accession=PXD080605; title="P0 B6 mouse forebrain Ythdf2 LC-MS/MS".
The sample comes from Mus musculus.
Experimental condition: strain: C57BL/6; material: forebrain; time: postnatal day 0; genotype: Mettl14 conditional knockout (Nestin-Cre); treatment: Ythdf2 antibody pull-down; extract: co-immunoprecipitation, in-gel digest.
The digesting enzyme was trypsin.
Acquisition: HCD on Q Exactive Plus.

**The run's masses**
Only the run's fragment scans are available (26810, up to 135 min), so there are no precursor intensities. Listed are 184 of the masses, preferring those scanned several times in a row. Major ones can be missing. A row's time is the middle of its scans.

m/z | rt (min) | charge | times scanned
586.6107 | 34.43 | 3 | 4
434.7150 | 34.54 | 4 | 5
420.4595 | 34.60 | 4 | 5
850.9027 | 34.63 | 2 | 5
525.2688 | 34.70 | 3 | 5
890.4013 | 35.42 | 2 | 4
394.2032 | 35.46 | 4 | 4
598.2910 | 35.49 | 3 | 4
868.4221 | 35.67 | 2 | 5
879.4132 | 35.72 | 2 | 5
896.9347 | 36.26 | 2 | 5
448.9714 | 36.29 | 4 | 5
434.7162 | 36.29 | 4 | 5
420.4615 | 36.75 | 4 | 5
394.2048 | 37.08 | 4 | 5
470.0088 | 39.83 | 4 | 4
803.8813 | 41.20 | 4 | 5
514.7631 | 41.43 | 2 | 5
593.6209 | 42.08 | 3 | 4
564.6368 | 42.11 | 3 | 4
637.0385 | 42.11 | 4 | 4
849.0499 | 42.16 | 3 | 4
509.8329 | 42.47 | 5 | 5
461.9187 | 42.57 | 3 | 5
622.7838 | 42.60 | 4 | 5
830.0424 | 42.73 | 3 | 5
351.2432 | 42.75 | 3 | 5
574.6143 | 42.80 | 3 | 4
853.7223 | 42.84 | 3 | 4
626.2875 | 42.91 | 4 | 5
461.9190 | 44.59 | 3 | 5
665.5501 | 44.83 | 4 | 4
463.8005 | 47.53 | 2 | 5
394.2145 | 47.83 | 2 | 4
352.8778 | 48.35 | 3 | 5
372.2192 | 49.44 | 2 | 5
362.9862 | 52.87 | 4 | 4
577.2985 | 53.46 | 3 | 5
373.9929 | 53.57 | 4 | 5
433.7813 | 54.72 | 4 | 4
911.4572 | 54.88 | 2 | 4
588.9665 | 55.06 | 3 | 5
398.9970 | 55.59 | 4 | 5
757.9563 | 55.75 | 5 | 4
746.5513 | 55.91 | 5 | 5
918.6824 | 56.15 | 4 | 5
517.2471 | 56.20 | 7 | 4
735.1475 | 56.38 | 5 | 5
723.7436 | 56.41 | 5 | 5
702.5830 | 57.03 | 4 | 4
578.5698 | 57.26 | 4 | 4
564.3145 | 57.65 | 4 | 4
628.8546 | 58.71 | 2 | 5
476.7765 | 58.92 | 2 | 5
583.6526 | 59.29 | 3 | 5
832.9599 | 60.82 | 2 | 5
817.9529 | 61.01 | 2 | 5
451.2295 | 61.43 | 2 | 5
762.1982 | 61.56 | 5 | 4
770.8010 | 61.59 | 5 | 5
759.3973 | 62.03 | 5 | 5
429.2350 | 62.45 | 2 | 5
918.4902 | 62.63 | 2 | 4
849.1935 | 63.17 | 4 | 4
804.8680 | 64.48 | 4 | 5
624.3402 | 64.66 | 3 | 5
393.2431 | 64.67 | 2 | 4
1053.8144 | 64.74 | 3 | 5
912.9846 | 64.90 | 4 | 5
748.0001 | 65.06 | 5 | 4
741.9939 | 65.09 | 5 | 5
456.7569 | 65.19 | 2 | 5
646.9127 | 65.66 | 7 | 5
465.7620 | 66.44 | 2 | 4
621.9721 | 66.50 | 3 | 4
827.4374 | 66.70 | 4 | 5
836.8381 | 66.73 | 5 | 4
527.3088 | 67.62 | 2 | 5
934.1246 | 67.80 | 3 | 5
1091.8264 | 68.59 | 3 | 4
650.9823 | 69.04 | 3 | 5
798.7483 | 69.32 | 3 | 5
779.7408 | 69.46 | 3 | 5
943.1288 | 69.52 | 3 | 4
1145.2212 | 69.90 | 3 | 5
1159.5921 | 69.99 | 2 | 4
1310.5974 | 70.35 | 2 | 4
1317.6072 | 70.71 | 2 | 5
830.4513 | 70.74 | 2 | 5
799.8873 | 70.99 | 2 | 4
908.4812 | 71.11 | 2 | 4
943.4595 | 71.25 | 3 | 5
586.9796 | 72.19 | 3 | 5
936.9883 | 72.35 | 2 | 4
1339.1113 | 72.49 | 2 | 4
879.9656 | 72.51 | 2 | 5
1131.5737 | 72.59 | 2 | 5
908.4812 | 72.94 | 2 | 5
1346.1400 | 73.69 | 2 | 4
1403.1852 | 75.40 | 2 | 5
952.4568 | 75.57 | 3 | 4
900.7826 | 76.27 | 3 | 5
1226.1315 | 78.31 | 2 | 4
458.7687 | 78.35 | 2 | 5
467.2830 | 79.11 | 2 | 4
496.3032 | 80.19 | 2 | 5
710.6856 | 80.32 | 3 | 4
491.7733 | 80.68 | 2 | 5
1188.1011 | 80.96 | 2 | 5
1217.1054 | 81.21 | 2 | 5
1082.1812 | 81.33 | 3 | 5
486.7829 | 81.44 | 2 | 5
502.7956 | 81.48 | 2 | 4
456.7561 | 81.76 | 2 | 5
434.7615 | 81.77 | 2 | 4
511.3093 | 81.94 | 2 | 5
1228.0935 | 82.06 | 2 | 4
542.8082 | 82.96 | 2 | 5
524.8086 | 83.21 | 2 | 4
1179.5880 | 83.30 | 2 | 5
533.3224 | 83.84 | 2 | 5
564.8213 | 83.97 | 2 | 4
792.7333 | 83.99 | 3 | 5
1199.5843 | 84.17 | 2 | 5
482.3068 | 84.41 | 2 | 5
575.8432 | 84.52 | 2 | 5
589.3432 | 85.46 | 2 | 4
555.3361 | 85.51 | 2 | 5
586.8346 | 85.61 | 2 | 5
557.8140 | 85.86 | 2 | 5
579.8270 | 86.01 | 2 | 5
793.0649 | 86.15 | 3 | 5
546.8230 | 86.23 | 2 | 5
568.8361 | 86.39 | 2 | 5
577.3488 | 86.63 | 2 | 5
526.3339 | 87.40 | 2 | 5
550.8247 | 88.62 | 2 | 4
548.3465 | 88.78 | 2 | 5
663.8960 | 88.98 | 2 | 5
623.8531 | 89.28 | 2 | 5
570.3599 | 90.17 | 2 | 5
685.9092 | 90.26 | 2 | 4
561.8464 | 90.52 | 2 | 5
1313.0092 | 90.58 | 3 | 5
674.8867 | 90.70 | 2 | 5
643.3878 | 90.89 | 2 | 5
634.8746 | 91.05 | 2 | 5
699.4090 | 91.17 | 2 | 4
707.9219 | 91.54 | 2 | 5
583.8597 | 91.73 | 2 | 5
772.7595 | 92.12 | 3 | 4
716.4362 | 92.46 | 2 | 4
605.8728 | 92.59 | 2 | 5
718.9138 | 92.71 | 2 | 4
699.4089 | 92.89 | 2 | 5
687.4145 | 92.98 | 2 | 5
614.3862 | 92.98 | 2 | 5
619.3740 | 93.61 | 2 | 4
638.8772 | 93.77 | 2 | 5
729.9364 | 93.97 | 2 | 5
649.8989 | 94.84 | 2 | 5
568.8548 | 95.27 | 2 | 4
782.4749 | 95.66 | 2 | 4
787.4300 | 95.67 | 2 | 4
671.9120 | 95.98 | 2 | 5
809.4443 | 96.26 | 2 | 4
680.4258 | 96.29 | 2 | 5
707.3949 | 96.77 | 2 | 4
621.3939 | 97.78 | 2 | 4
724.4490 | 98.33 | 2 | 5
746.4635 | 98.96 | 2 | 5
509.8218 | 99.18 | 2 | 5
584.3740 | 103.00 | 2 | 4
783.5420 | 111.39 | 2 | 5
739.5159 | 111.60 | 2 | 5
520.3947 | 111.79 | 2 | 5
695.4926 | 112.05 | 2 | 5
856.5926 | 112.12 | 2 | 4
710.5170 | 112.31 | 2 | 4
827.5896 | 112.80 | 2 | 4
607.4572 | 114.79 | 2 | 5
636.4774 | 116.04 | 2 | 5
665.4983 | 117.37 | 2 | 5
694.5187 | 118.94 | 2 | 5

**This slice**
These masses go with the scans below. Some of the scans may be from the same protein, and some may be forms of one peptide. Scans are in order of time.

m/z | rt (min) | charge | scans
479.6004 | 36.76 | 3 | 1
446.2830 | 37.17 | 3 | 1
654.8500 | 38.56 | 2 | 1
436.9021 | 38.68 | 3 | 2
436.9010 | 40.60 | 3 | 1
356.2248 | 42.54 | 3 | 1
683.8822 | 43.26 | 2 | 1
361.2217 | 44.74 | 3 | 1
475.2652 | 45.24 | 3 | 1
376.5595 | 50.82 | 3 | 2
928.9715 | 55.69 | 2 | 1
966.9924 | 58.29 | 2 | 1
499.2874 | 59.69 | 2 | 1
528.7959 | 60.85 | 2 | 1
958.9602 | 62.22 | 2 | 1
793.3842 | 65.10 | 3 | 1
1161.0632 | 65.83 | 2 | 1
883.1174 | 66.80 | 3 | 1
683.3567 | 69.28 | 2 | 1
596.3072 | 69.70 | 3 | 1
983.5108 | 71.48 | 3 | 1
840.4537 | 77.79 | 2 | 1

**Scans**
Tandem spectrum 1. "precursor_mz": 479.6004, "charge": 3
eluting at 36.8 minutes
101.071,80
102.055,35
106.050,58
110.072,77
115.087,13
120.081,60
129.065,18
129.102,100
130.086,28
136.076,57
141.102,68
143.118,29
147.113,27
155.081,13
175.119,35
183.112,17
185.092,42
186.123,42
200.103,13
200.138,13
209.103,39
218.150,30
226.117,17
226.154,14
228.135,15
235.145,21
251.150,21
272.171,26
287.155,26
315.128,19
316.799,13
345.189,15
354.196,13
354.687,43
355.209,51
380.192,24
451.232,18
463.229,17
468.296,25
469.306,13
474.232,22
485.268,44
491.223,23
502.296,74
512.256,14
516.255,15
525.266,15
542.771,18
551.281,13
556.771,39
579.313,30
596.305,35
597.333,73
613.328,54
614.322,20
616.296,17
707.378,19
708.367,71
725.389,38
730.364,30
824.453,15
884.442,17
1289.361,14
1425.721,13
Top hit: (+57.02)-KLDAQVQELHAK
Chance of being right: 70%
Protein: Myosin-10 (Myh10, Q61879), if the peptide is right
Marked peaks: 147.113 y1 | 218.150 y2 | 355.209 y3 | 468.296 y4 | 597.333 y5 | 725.389 y6 | 824.453 y7 | 186.123 b1 | 485.268 b4 | 613.328 b5 | 129.102 y1-H2O | 130.086 y1-NH3 | 200.138 y2-H2O | 707.378 y6-H2O | 708.367 y6-NH3 | 354.196 y6-H2O^2+ | 354.687 y6-NH3^2+ | 141.102 b2-H2O^2+ | 596.305 b5-NH3 | 315.128 internal DAQ | 380.192 internal ELH | 451.232 internal ELHA | 101.071 immonium Q | 102.055 immonium E | 110.072 immonium H

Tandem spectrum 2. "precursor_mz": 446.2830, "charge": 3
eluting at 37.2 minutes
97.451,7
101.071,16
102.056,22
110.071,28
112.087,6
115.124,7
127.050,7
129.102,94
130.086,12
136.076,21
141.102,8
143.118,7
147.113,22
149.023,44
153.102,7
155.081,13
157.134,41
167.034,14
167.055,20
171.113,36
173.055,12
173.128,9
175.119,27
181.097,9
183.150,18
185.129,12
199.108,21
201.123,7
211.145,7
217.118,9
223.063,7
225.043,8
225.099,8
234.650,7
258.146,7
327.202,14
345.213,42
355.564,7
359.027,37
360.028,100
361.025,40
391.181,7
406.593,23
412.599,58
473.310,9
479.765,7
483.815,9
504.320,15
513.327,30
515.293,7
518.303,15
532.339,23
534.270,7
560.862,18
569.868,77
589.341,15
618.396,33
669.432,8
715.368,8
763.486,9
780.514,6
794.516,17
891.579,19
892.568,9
Top hit: TPLTRVPVKPTK
Chance of being right: 99%
Protein: Unconventional myosin-Va (Myo5a, Q99104)
Marked peaks: 147.113 y1 | 345.213 y3 | 473.310 y4 | 669.432 y6 | 513.327 y9^2+ | 569.868 y10^2+ | 618.396 y11^2+ | 412.599 y11^3+ | 199.108 b2 | 129.102 y1-H2O | 130.086 y1-NH3 | 327.202 y3-H2O | 504.320 y9-H2O^2+ | 560.862 y10-H2O^2+ | 181.097 b2-H2O | 171.113 a2 | 112.087 immonium R-NH3

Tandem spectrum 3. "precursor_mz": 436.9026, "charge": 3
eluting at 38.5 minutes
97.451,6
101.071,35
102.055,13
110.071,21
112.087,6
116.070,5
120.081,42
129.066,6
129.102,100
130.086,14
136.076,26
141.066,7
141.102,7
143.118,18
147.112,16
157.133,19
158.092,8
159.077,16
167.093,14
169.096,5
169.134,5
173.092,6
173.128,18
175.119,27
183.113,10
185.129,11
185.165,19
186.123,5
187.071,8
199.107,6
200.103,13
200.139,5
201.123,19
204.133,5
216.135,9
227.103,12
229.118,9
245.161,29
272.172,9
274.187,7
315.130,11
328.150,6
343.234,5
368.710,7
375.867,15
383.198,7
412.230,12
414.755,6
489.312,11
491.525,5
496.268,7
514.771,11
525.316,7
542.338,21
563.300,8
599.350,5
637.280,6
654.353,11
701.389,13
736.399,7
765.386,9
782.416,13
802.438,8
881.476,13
Top hit: LDAQVQELH(+57.02)AK
Chance of being right: 75%
Protein: Myosin-10 (Myh10, Q61879), if the peptide is right
Marked peaks: 147.112 y1 | 412.230 y3 | 525.316 y4 | 654.353 y5 | 782.416 y6 | 881.476 y7 | 229.118 b2 | 129.102 y1-H2O | 130.086 y1-NH3 | 200.139 y2-H2O | 765.386 y6-NH3 | 383.198 y6-NH3^2+ | 496.268 y8-H2O^2+ | 201.123 a2 | 101.071 immonium Q | 102.055 immonium E | 110.071 immonium H

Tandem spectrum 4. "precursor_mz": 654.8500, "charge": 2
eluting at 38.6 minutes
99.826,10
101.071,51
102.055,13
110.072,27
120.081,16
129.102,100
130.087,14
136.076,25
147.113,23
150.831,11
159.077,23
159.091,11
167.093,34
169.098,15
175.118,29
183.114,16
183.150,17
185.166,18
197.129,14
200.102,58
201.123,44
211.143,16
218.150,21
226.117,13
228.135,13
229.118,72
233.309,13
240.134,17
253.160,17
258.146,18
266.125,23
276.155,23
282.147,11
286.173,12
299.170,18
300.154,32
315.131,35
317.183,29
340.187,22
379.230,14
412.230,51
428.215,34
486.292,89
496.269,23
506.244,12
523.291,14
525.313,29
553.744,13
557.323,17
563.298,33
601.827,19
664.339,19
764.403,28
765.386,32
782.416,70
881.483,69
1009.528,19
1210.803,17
Top hit: LDAQVQELH(+57.02)AK
Chance of being right: 90%
Protein: Myosin-10 (Myh10, Q61879)
Marked peaks: 147.113 y1 | 218.150 y2 | 412.230 y3 | 525.313 y4 | 782.416 y6 | 881.483 y7 | 229.118 b2 | 300.154 b3 | 428.215 b4 | 129.102 y1-H2O | 130.087 y1-NH3 | 764.403 y6-H2O | 765.386 y6-NH3 | 496.269 y8-H2O^2+ | 282.147 b3-H2O | 201.123 a2 | 299.170 internal AQV | 315.131 internal DAQ | 101.071 immonium Q | 102.055 immonium E | 110.072 immonium H

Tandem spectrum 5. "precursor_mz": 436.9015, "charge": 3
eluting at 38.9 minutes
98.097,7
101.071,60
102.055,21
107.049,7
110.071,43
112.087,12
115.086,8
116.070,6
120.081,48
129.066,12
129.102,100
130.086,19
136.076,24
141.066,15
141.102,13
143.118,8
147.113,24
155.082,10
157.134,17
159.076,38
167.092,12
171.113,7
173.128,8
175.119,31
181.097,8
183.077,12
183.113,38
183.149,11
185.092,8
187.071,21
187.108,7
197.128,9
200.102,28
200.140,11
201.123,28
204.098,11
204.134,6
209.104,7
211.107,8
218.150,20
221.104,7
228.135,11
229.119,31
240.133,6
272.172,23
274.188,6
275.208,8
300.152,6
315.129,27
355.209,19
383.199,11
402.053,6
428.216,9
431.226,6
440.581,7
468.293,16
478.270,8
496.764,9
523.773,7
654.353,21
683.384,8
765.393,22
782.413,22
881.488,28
Same neutral mass as scan 4, in a different charge state and at about the same time. A modification may sit on another residue here, which would move the fragments between the two sites. The peaks in common include scan 4's b2, b3, b4, y1, y2, y6 and y7.
Top hit: LDAQVQE(+57.02)LHAK
Chance of being right: 90%
Protein: Myosin-10 (Myh10, Q61879)
Marked peaks: 147.113 y1 | 218.150 y2 | 355.209 y3 | 468.293 y4 | 654.353 y5 | 782.413 y6 | 881.488 y7 | 229.119 b2 | 300.152 b3 | 428.216 b4 | 129.102 y1-H2O | 130.086 y1-NH3 | 200.140 y2-H2O | 765.393 y6-NH3 | 383.199 y6-NH3^2+ | 496.764 y8-NH3^2+ | 211.107 b2-H2O | 201.123 a2 | 431.226 precursor-NH3^3+ | 315.129 internal DAQ | 101.071 immonium Q | 110.071 immonium H

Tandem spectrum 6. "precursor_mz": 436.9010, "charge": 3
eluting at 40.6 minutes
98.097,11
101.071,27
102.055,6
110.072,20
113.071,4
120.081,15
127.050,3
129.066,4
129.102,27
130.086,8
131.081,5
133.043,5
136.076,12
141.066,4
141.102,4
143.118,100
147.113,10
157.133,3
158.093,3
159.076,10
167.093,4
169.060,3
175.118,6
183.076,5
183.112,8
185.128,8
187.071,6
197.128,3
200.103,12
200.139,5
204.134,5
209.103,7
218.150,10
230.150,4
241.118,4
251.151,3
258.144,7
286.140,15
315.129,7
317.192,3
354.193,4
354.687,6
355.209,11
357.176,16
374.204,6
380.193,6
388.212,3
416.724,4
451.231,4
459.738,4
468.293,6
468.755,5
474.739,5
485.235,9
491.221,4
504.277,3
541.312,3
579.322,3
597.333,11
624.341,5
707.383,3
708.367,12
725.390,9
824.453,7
The same precursor as scan 5, but 2 min later. A modification may sit on another residue here, which would move the fragments between the two sites. Shared peaks include that scan's y1, y2, y3 and y4.
Top hit: (+57.02)-LDAQVQELHAK
Chance of being right: 65%
Next best: LD(+57.02)AQVQELHAK 10%
Same sequence; the site is what is uncertain.
Protein: Myosin-10 (Myh10, Q61879), if the peptide is right
Marked peaks for the leading candidate: 147.113 y1 | 218.150 y2 | 355.209 y3 | 468.293 y4 | 597.333 y5 | 725.390 y6 | 286.140 b2 | 357.176 b3 | 485.235 b4 | 129.102 y1-H2O | 130.086 y1-NH3 | 200.139 y2-H2O | 579.322 y5-H2O | 707.383 y6-H2O | 708.367 y6-NH3 | 354.193 y6-H2O^2+ | 354.687 y6-NH3^2+ | 143.118 a1 | 258.144 a2 | 159.076 internal DA-CO | 187.071 internal DA | 200.103 internal AQ | 209.103 internal HA | 251.151 internal LH | 315.129 internal DAQ | 380.193 internal ELH | 451.231 internal ELHA | 101.071 immonium Q | 102.055 immonium E | 110.072 immonium H

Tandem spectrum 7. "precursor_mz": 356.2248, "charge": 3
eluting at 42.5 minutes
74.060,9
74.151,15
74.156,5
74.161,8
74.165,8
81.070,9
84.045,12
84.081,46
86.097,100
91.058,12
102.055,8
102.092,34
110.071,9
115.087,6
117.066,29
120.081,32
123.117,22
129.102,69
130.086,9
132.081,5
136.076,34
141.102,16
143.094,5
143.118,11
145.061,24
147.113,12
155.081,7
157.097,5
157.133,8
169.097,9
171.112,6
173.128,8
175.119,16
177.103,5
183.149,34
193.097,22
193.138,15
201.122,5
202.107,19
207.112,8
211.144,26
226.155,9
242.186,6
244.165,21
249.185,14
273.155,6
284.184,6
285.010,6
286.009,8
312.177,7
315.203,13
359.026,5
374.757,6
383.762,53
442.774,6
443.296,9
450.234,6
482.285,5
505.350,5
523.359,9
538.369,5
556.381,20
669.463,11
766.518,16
Top hit: SGGVPLIKAPK
Chance of being right: 99%
Protein: Lysine-specific demethylase 9 (Rsbn1, Q80T69)
Marked peaks: 147.113 y1 | 74.060 y1^2+ | 244.165 y2 | 315.203 y3 | 443.296 y4 | 556.381 y5 | 669.463 y6 | 766.518 y7 | 383.762 y7^2+ | 145.061 b2 | 129.102 y1-H2O | 130.086 y1-NH3 | 226.155 y2-H2O | 117.066 a2 | 523.359 internal PLIKA | 84.081 immonium K-NH3 | 86.097 immonium L/I

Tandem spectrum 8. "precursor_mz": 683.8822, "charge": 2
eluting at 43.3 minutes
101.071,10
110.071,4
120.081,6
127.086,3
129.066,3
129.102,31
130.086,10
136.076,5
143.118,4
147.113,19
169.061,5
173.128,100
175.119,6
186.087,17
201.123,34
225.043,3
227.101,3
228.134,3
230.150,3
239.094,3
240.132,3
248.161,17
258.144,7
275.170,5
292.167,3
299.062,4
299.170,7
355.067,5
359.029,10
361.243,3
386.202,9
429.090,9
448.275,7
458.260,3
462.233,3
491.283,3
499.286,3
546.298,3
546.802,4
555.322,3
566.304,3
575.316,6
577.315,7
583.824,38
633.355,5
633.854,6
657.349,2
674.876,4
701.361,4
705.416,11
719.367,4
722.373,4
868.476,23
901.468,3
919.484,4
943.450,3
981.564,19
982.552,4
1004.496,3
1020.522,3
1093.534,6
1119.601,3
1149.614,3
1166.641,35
Top hit: TVGQLYKESLTK
Chance of being right: 99%
Protein: Myosin-10 (Myh10, Q61879)
Marked peaks: 147.113 y1 | 248.161 y2 | 361.243 y3 | 448.275 y4 | 577.315 y5 | 705.416 y6 | 868.476 y7 | 981.564 y8 | 491.283 y8^2+ | 1166.641 y10 | 583.824 y10^2+ | 633.355 y11^2+ | 201.123 b2 | 258.144 b3 | 386.202 b4 | 499.286 b5 | 919.484 b8 | 1119.601 b10 | 129.102 y1-H2O | 130.086 y1-NH3 | 546.802 y9-NH3^2+ | 1149.614 y10-NH3 | 575.316 y10-NH3^2+ | 240.132 b3-H2O | 901.468 b8-H2O | 173.128 a2 | 230.150 a3 | 674.876 precursor-H2O^2+ | 186.087 internal GQ | 292.167 internal YK | 299.170 internal GQL | 458.260 internal KESL | 462.233 internal GQLY | 101.071 immonium Q | 136.076 immonium Y | 633.854 y11^2+ isotope

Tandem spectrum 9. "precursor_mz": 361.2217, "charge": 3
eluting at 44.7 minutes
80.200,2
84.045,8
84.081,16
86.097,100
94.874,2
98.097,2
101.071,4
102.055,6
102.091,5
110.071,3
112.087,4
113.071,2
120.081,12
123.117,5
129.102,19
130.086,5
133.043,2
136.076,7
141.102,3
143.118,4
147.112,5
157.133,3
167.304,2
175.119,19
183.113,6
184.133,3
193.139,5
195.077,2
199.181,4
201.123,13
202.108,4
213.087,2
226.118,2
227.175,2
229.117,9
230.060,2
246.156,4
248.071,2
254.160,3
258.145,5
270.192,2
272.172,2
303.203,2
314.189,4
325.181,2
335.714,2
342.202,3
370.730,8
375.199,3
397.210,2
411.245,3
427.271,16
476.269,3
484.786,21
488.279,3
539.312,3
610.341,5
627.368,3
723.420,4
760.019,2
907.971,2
Top hit: IDLLAQPRR
Chance of being right: 99%
Protein: Centrosomal protein of 170 kDa (Cep170, Q6A065)
Marked peaks: 175.119 y1 | 627.368 y5 | 314.189 y5^2+ | 370.730 y6^2+ | 427.271 y7^2+ | 484.786 y8^2+ | 229.117 b2 | 342.202 b3 | 411.245 y3-NH3 | 610.341 y5-NH3 | 723.420 y6-NH3 | 476.269 y8-NH3^2+ | 201.123 a2 | 199.181 internal LL-CO | 226.118 internal QP | 227.175 internal LL | 254.160 internal PR | 84.045 immonium Q-NH3 | 86.097 immonium L/I | 101.071 immonium Q | 112.087 immonium R-NH3

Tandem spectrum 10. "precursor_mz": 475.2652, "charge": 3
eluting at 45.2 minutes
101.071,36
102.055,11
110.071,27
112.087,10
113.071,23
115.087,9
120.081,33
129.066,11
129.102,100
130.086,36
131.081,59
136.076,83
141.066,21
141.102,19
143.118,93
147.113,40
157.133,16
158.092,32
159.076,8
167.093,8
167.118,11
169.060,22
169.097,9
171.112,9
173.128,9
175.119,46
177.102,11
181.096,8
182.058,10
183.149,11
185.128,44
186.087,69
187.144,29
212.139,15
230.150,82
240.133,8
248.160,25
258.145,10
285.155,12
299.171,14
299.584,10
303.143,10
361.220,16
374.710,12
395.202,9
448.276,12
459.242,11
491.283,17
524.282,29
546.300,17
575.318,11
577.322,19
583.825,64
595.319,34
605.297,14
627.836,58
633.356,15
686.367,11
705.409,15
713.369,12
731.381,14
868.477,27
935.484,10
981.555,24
Relative to scan 8, this peptide measures about 57.02 Da heavier. Recurring here: scan 8's y4, y5, y6, y7, y8, y8^2+, y10^2+ and y11^2+. Shifted by that mass: that scan's b2 to 258.145.
Top hit: (+57.02)-TVGQLYKESLTK
Chance of being right: 85%
Protein: Myosin-10 (Myh10, Q61879)
Marked peaks: 147.113 y1 | 248.160 y2 | 448.276 y4 | 577.322 y5 | 705.409 y6 | 868.477 y7 | 981.555 y8 | 491.283 y8^2+ | 583.825 y10^2+ | 633.356 y11^2+ | 159.076 b1 | 258.145 b2 | 129.102 y1-H2O | 130.086 y1-NH3 | 546.300 y9-H2O^2+ | 575.318 y10-NH3^2+ | 240.133 b2-H2O | 131.081 a1 | 230.150 a2 | 285.155 internal VGQ | 299.171 internal GQL | 101.071 immonium Q | 102.055 immonium E | 136.076 immonium Y

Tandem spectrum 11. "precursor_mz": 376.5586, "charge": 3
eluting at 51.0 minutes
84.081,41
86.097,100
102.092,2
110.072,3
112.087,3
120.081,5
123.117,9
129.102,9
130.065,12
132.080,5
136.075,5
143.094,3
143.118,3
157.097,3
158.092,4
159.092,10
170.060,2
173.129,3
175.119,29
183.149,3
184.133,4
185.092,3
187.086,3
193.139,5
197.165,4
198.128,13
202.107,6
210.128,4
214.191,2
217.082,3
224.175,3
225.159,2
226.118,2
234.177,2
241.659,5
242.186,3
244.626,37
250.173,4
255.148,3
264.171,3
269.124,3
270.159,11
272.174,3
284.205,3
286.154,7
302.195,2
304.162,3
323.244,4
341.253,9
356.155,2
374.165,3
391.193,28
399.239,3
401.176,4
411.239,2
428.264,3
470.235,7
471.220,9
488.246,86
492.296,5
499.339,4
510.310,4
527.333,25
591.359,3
Top hit: KLVWIPSER
Chance of being right: 99%
Protein: Myosin-10 (Myh10, Q61879)
Marked peaks: 175.119 y1 | 304.162 y2 | 391.193 y3 | 488.246 y4 | 244.626 y4^2+ | 242.186 b2 | 341.253 b3 | 527.333 b4 | 264.171 b4^2+ | 158.092 y1-NH3 | 286.154 y2-H2O | 374.165 y3-NH3 | 470.235 y4-H2O | 471.220 y4-NH3 | 224.175 b2-H2O | 225.159 b2-NH3 | 323.244 b3-H2O | 510.310 b4-NH3 | 214.191 a2 | 499.339 a4 | 157.097 internal PS-CO | 185.092 internal PS | 217.082 internal SE | 399.239 internal LVW | 84.081 immonium K-NH3 | 86.097 immonium L/I | 112.087 immonium R-NH3 | 159.092 immonium W

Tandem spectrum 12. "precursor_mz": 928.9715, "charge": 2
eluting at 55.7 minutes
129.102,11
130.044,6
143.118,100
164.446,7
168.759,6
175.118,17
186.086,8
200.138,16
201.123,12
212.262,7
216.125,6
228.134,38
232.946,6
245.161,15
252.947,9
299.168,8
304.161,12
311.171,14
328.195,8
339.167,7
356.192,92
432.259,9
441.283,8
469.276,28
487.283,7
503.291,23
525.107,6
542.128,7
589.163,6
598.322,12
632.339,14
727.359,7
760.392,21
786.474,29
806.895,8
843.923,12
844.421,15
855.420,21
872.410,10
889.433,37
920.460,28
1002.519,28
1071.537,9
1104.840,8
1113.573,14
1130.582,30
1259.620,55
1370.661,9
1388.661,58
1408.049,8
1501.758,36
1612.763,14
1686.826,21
Top hit: QVQEEIQELQQISER
Chance of being right: 70%
Next best: QVQEEIQLEQQISER 20%; QVQEIEQELQQISER 10%
Two adjacent residues could be the other way round.
Protein: EF-hand calcium-binding domain-containing protein 6 (Efcab6, Q6P1E8), if the peptide is right
Marked peaks for the leading candidate: 175.118 y1 | 304.161 y2 | 632.339 y5 | 760.392 y6 | 1002.519 y8 | 1130.582 y9 | 1501.758 y12 | 228.134 b2 | 356.192 b3 | 727.359 b6 | 855.420 b7 | 1612.763 y13-NH3 | 806.895 y13-NH3^2+ | 339.167 b3-NH3 | 200.138 a2 | 328.195 a3 | 920.460 precursor-NH3^2+ | 201.123 internal IS

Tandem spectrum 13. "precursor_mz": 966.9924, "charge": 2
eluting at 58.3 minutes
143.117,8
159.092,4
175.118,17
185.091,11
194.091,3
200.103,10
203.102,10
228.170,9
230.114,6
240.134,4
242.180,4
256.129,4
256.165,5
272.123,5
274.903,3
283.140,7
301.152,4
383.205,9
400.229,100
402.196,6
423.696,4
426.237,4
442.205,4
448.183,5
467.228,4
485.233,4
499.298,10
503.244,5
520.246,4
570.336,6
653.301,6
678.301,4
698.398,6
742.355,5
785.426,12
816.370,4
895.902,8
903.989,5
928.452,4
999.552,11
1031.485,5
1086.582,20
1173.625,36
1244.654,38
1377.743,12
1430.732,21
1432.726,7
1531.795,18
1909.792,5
Top hit: TTAQTWASSTLSQAVPQR
Chance of being right: 99%
Protein: SURP and G-patch domain-containing protein 2 (Sugp2, Q8CH09)
Marked peaks: 175.118 y1 | 400.229 y3 | 499.298 y4 | 570.336 y5 | 698.398 y6 | 785.426 y7 | 999.552 y9 | 1086.582 y10 | 1173.625 y11 | 1244.654 y12 | 1430.732 y13 | 1531.795 y14 | 203.102 b2 | 402.196 b4 | 503.244 b5 | 383.205 y3-NH3 | 185.091 b2-H2O | 256.129 b3-H2O | 485.233 b5-H2O | 742.355 b7-H2O | 200.103 internal AQ | 230.114 internal QT | 283.140 internal TAQ-H2O | 301.152 internal TAQ | 159.092 immonium W

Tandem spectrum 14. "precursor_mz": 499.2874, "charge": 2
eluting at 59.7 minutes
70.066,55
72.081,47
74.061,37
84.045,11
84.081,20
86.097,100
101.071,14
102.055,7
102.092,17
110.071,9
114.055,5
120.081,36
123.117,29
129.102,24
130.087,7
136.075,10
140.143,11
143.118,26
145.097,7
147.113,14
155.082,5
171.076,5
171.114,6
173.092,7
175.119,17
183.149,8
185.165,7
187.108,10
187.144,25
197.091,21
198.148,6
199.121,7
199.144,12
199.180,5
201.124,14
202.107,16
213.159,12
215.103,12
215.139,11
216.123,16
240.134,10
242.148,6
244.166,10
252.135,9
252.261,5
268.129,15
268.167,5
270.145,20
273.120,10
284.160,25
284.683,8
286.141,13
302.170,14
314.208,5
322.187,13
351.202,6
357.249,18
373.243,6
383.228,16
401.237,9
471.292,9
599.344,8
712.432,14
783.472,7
Top hit: (+42.01)-ATAIQNPLK
Chance of being right: 99%
Protein: Isoform 2 of Zinc finger protein neuro-d4 (Dpf1, Q9QX66-2) (or a close relative)
Marked peaks: 147.113 y1 | 357.249 y3 | 471.292 y4 | 712.432 y6 | 783.472 y7 | 114.055 b1 | 215.103 b2 | 286.141 b3 | 129.102 y1-H2O | 130.087 y1-NH3 | 197.091 b2-H2O | 268.129 b3-H2O | 187.108 a2 | 70.066 immonium P | 74.061 immonium T | 84.045 immonium Q-NH3 | 84.081 immonium K-NH3 | 86.097 immonium L/I | 101.071 immonium Q

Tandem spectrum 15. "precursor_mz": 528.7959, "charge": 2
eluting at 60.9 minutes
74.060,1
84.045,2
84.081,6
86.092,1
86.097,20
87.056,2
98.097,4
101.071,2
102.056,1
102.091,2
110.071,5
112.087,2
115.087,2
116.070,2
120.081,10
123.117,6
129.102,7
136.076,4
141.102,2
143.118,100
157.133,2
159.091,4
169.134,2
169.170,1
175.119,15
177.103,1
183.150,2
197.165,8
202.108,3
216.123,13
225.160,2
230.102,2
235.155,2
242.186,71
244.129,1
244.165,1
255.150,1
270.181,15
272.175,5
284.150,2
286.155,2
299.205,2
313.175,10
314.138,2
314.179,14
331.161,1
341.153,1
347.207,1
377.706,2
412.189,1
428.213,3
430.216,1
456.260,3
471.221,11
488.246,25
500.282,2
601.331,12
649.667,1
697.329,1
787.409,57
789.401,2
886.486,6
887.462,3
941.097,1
Relative to scan 11, the neutral mass is about 71.08 Da lighter. Shared peaks include that scan's y1 and y4. Shifted by that mass: scan 11's b3 to 270.181 (b2 here), b4 to 456.260 (b3 here).
Top hit: (+57.02)-LVWIPSER
Chance of being right: 85%
Protein: Myosin-10 (Myh10, Q61879)
Marked peaks: 175.119 y1 | 488.246 y4 | 601.331 y5 | 787.409 y6 | 886.486 y7 | 270.181 b2 | 456.260 b3 | 471.221 y4-NH3 | 143.118 a1 | 242.186 a2 | 286.155 internal VW | 84.045 immonium E-H2O | 86.097 immonium L/I | 102.056 immonium E | 112.087 immonium R-NH3 | 159.091 immonium W

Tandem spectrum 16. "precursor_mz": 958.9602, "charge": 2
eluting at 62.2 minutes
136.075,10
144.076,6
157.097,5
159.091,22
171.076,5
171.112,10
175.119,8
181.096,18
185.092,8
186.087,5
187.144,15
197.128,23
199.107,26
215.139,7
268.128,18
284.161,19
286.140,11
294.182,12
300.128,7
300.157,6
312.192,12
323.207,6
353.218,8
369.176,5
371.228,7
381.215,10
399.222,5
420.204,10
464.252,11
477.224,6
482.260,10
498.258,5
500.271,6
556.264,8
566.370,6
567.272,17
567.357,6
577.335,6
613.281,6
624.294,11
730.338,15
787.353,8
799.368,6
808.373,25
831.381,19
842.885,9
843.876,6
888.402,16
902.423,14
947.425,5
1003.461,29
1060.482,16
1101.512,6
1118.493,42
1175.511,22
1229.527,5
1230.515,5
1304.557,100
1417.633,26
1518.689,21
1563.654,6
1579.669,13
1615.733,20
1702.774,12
Top hit: (+57.02)-LDSDQQHSLQAHPSTPV
Chance of being right: 35%
Protein: Lysine-specific demethylase 9 (Rsbn1, Q80T69), if the peptide is right
Marked peaks: 215.139 y2 | 500.271 y5 | 171.112 b1 | 286.140 b2 | 1417.633 b12 | 1702.774 b15 | 197.128 y2-H2O | 482.260 y5-H2O | 268.128 b2-H2O | 842.885 b15-H2O^2+

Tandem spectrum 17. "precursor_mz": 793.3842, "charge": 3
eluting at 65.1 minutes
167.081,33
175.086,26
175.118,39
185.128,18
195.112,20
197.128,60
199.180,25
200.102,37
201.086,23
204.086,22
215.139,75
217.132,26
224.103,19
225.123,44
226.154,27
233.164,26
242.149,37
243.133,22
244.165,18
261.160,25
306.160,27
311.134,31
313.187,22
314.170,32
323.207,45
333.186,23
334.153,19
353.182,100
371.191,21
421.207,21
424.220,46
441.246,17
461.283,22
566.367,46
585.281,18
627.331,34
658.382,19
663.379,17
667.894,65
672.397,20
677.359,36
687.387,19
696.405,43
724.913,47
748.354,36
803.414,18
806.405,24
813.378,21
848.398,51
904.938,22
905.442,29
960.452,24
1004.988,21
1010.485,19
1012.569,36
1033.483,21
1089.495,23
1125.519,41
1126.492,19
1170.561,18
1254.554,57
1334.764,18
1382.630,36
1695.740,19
Top hit: ELQAQIAELQEDFE(+57.02)SEKASR
Chance of being right: 45%
Next best: ELQAQIAELQED(+57.02)FESEKASR 20%
Same sequence; the site is what is uncertain.
Protein: Myosin-10 (Myh10, Q61879), if the peptide is right
Marked peaks for the leading candidate: 175.118 y1 | 333.186 y3 | 461.283 y4 | 677.359 y6 | 1010.485 y8 | 1125.519 y9 | 1254.554 y10 | 1382.630 y11 | 748.354 y12^2+ | 848.398 y14^2+ | 904.938 y15^2+ | 243.133 b2 | 371.191 b3 | 960.452 y16-NH3^2+ | 225.123 b2-H2O | 353.182 b3-H2O | 424.220 b4-H2O | 215.139 a2 | 313.187 internal LQA | 314.170 internal IAE | 441.246 internal LQAQ | 905.442 y15^2+ isotope

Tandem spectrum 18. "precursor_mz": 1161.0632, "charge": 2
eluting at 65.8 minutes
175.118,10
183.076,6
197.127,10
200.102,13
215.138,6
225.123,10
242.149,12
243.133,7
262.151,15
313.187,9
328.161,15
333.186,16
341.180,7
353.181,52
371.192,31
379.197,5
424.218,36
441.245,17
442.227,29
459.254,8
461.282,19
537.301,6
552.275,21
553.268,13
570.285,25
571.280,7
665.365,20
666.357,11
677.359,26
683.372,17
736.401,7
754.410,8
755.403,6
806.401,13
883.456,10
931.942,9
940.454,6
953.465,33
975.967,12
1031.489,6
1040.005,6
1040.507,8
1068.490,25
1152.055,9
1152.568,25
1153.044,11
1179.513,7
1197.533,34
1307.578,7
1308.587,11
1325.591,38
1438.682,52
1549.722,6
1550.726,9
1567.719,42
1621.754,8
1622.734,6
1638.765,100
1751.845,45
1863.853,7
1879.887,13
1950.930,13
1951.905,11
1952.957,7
Top hit: ELQAQIAELQEDFESEKASR
Chance of being right: 99%
Protein: Myosin-10 (Myh10, Q61879)
Marked peaks: 175.118 y1 | 262.151 y2 | 333.186 y3 | 461.282 y4 | 677.359 y6 | 806.401 y7 | 953.465 y8 | 1068.490 y9 | 1197.533 y10 | 1325.591 y11 | 1438.682 y12 | 1567.719 y13 | 1638.765 y14 | 1751.845 y15 | 1879.887 y16 | 940.454 y16^2+ | 1950.930 y17 | 975.967 y17^2+ | 1040.005 y18^2+ | 243.133 b2 | 371.192 b3 | 442.227 b4 | 570.285 b5 | 683.372 b6 | 754.410 b7 | 883.456 b8 | 1179.513 y10-H2O | 1307.578 y11-H2O | 1308.587 y11-NH3 | 1549.722 y13-H2O | 1621.754 y14-NH3 | 931.942 y16-NH3^2+ | 1031.489 y18-NH3^2+ | 225.123 b2-H2O | 353.181 b3-H2O | 424.218 b4-H2O | 552.275 b5-H2O | 553.268 b5-NH3 | 665.365 b6-H2O | 736.401 b7-H2O | 215.138 a2 | 1152.055 precursor-H2O^2+ | 1152.568 precursor-NH3^2+ | 200.102 internal QA | 242.149 internal LQ | 313.187 internal LQA | 328.161 internal QAQ | 441.245 internal LQAQ | 1040.507 y18^2+ isotope | 1550.726 y13-H2O isotope

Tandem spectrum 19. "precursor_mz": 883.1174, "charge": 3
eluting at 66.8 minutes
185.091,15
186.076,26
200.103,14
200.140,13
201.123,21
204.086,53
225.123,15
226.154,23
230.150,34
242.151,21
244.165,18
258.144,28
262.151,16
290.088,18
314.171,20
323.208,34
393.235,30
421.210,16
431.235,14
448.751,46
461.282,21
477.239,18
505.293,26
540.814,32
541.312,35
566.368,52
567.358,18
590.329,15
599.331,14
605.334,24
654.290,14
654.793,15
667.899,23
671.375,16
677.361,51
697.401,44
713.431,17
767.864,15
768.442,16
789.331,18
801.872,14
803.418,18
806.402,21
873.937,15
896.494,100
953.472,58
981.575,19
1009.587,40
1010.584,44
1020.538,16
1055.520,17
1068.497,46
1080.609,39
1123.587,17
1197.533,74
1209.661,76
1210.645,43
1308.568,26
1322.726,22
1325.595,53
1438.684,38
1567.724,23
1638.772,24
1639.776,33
Relative to scan 18, this peptide measures about 326.22 Da heavier. The peaks in common include scan 18's y7, y8, y9, y10, y11, y12, y13 and y14. Shifted by that mass: that scan's b3 to 697.401 (b6 here), b4 to 768.442 (b7 here), b5 to 896.494 (b8 here), b6 to 1009.587 (b9 here), b7 to 1080.609 (b10 here).
Top hit: VARELQAQIAELQEDFESEKASR
Chance of being right: 99%
Protein: Myosin-10 (Myh10, Q61879)
Marked peaks: 262.151 y2 | 461.282 y4 | 590.329 y5 | 677.361 y6 | 806.402 y7 | 953.472 y8 | 477.239 y8^2+ | 1068.497 y9 | 1197.533 y10 | 1325.595 y11 | 1438.684 y12 | 1567.724 y13 | 1638.772 y14 | 697.401 b6 | 768.442 b7 | 896.494 b8 | 448.751 b8^2+ | 1009.587 b9 | 505.293 b9^2+ | 1080.609 b10 | 540.814 b10^2+ | 1209.661 b11 | 605.334 b11^2+ | 1322.726 b12 | 1308.568 y11-NH3 | 654.290 y11-H2O^2+ | 654.793 y11-NH3^2+ | 200.103 internal QA | 200.140 internal KA | 230.150 internal EK-CO | 242.151 internal LQ | 258.144 internal EK | 314.171 internal IAE | 541.312 b10^2+ isotope | 1010.584 b9 isotope | 1639.776 y14 isotope

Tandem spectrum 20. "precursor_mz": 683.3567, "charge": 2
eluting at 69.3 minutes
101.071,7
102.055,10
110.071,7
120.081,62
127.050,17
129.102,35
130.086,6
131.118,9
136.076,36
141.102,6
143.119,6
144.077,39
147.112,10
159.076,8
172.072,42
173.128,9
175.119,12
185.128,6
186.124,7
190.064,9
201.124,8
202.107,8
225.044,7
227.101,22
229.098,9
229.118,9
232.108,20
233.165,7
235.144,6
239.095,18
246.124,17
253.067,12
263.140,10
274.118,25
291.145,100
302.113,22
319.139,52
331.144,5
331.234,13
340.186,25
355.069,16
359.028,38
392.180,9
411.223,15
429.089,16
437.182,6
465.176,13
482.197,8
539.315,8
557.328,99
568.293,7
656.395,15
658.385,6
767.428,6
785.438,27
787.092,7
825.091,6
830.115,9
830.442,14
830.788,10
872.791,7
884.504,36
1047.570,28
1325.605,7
Top hit: (+57.02)-NFYVEVPELAK
Chance of being right: 75%
Protein: Probable ATP-dependent RNA helicase DDX46 (Ddx46, Q569Z5), if the peptide is right
Marked peaks: 147.112 y1 | 331.234 y3 | 557.328 y5 | 656.395 y6 | 785.438 y7 | 884.504 y8 | 1047.570 y9 | 172.072 b1 | 319.139 b2 | 482.197 b3 | 129.102 y1-H2O | 130.086 y1-NH3 | 201.124 y2-NH3 | 539.315 y5-H2O | 767.428 y7-H2O | 302.113 b2-NH3 | 465.176 b3-NH3 | 144.077 a1 | 291.145 a2 | 185.128 internal LA | 227.101 internal PE | 229.118 internal VE | 235.144 internal YV-CO | 263.140 internal YV | 340.186 internal PEL | 392.180 internal YVE | 411.223 internal PELA | 102.055 immonium E | 120.081 immonium F | 136.076 immonium Y

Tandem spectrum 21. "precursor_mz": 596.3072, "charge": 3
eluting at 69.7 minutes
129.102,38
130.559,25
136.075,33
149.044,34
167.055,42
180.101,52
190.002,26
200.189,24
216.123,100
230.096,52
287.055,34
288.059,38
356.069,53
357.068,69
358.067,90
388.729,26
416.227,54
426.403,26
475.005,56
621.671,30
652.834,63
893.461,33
Top hit: unidentified

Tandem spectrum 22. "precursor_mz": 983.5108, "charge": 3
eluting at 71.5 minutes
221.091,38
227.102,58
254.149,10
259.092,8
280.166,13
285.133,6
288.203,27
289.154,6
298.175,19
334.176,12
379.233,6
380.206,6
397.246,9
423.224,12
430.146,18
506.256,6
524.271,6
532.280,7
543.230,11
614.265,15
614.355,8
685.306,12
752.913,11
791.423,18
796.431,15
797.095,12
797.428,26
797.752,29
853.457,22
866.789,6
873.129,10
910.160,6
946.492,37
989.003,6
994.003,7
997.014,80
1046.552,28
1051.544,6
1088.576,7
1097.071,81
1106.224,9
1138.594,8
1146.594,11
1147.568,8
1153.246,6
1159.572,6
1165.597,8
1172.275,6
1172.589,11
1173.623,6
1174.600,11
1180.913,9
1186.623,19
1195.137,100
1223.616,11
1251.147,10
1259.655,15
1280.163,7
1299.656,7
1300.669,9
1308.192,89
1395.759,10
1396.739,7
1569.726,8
Top hit: GYLPEPVTVTWNSGTLTNGVRTFPSVR
Chance of being right: 99%
Marked peaks: 752.913 y14^2+ | 796.431 y15^2+ | 853.457 y16^2+ | 946.492 y17^2+ | 997.014 y18^2+ | 1046.552 y19^2+ | 1097.071 y20^2+ | 1146.594 y21^2+ | 1195.137 y22^2+ | 1259.655 y23^2+ | 1308.192 y24^2+ | 221.091 b2 | 334.176 b3 | 1172.589 b22^2+ | 1186.623 y22-NH3^2+ | 1251.147 y23-NH3^2+ | 1299.656 y24-NH3^2+ | 227.102 internal PE | 280.166 internal PVT-H2O | 298.175 internal PVT | 397.246 internal PVTV | 423.224 internal PEPV | 524.271 internal PEPVT

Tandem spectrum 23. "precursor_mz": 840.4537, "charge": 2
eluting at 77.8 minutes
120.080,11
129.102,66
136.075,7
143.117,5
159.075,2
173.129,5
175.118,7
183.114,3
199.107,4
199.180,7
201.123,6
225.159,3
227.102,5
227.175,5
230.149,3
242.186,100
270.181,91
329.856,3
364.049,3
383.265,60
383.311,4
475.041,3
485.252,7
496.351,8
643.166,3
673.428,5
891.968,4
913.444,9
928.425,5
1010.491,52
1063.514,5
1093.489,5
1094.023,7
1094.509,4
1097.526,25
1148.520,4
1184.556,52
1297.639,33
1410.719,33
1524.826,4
Top hit: (+57.02)-VLLLSSPGLEEFYR
Chance of being right: 70%
Protein: Cell cycle and apoptosis regulator protein 2 (Ccar2, Q8VDP4), if the peptide is right
Marked peaks: 175.118 y1 | 485.252 y3 | 913.444 y7 | 1010.491 y8 | 1097.526 y9 | 1184.556 y10 | 1297.639 y11 | 1410.719 y12 | 270.181 b2 | 383.265 b3 | 496.351 b4 | 129.102 a1 | 242.186 a2 | 173.129 internal LS-CO | 183.114 internal LS-H2O | 199.180 internal LL-CO | 201.123 internal LS | 227.175 internal LL | 120.080 immonium F | 136.075 immonium Y

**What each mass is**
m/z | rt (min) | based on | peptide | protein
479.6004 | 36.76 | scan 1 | (+57.02)-KLDAQVQELHAK (uncertain) | Myh10, if the peptide is right
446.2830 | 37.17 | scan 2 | TPLTRVPVKPTK | Myo5a
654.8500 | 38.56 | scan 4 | LDAQVQELH(+57.02)AK | Myh10
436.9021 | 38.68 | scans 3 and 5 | LDAQVQE(+57.02)LHAK | Myh10
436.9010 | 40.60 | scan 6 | (+57.02)-LDAQVQELHAK (uncertain) | Myh10, if the peptide is right
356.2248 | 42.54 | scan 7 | SGGVPLIKAPK | Rsbn1
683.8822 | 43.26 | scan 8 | TVGQLYKESLTK | Myh10
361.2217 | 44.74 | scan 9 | IDLLAQPRR | Cep170
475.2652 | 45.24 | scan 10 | (+57.02)-TVGQLYKESLTK | Myh10
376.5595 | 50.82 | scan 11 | KLVWIPSER | Myh10
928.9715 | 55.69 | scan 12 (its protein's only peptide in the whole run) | QVQEEIQELQQISER (uncertain) | Efcab6, if the peptide is right (rests on one peptide)
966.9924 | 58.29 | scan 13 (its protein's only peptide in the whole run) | TTAQTWASSTLSQAVPQR | Sugp2 (rests on one peptide)
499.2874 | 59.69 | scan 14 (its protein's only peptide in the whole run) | (+42.01)-ATAIQNPLK | Dpf1 (or a close relative) (rests on one peptide)
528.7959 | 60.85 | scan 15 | (+57.02)-LVWIPSER | Myh10
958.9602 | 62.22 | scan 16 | (+57.02)-LDSDQQHSLQAHPSTPV (only a guess) | Rsbn1, if the peptide is right
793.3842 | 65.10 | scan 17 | ELQAQIAELQEDFE(+57.02)SEKASR (only a guess) | Myh10, if the peptide is right
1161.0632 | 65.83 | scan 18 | ELQAQIAELQEDFESEKASR | Myh10
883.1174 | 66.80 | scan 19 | VARELQAQIAELQEDFESEKASR | Myh10
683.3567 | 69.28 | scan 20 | (+57.02)-NFYVEVPELAK (uncertain) | Ddx46, if the peptide is right
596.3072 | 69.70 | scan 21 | unknown | -
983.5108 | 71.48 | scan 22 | GYLPEPVTVTWNSGTLTNGVRTFPSVR | -
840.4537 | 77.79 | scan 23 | (+57.02)-VLLLSSPGLEEFYR (uncertain) | Ccar2, if the peptide is right

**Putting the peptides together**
- Scans 4, 5, 8, 10, 11, 15, 18 and 19: 6 peptides of Myosin-10 (Myh10, Q61879). These scans cover residues 34-42, 652-663, 1112-1134 and 1257-1267 of its 1976 residues. Scans 1, 3, 6 and 17 may belong here too.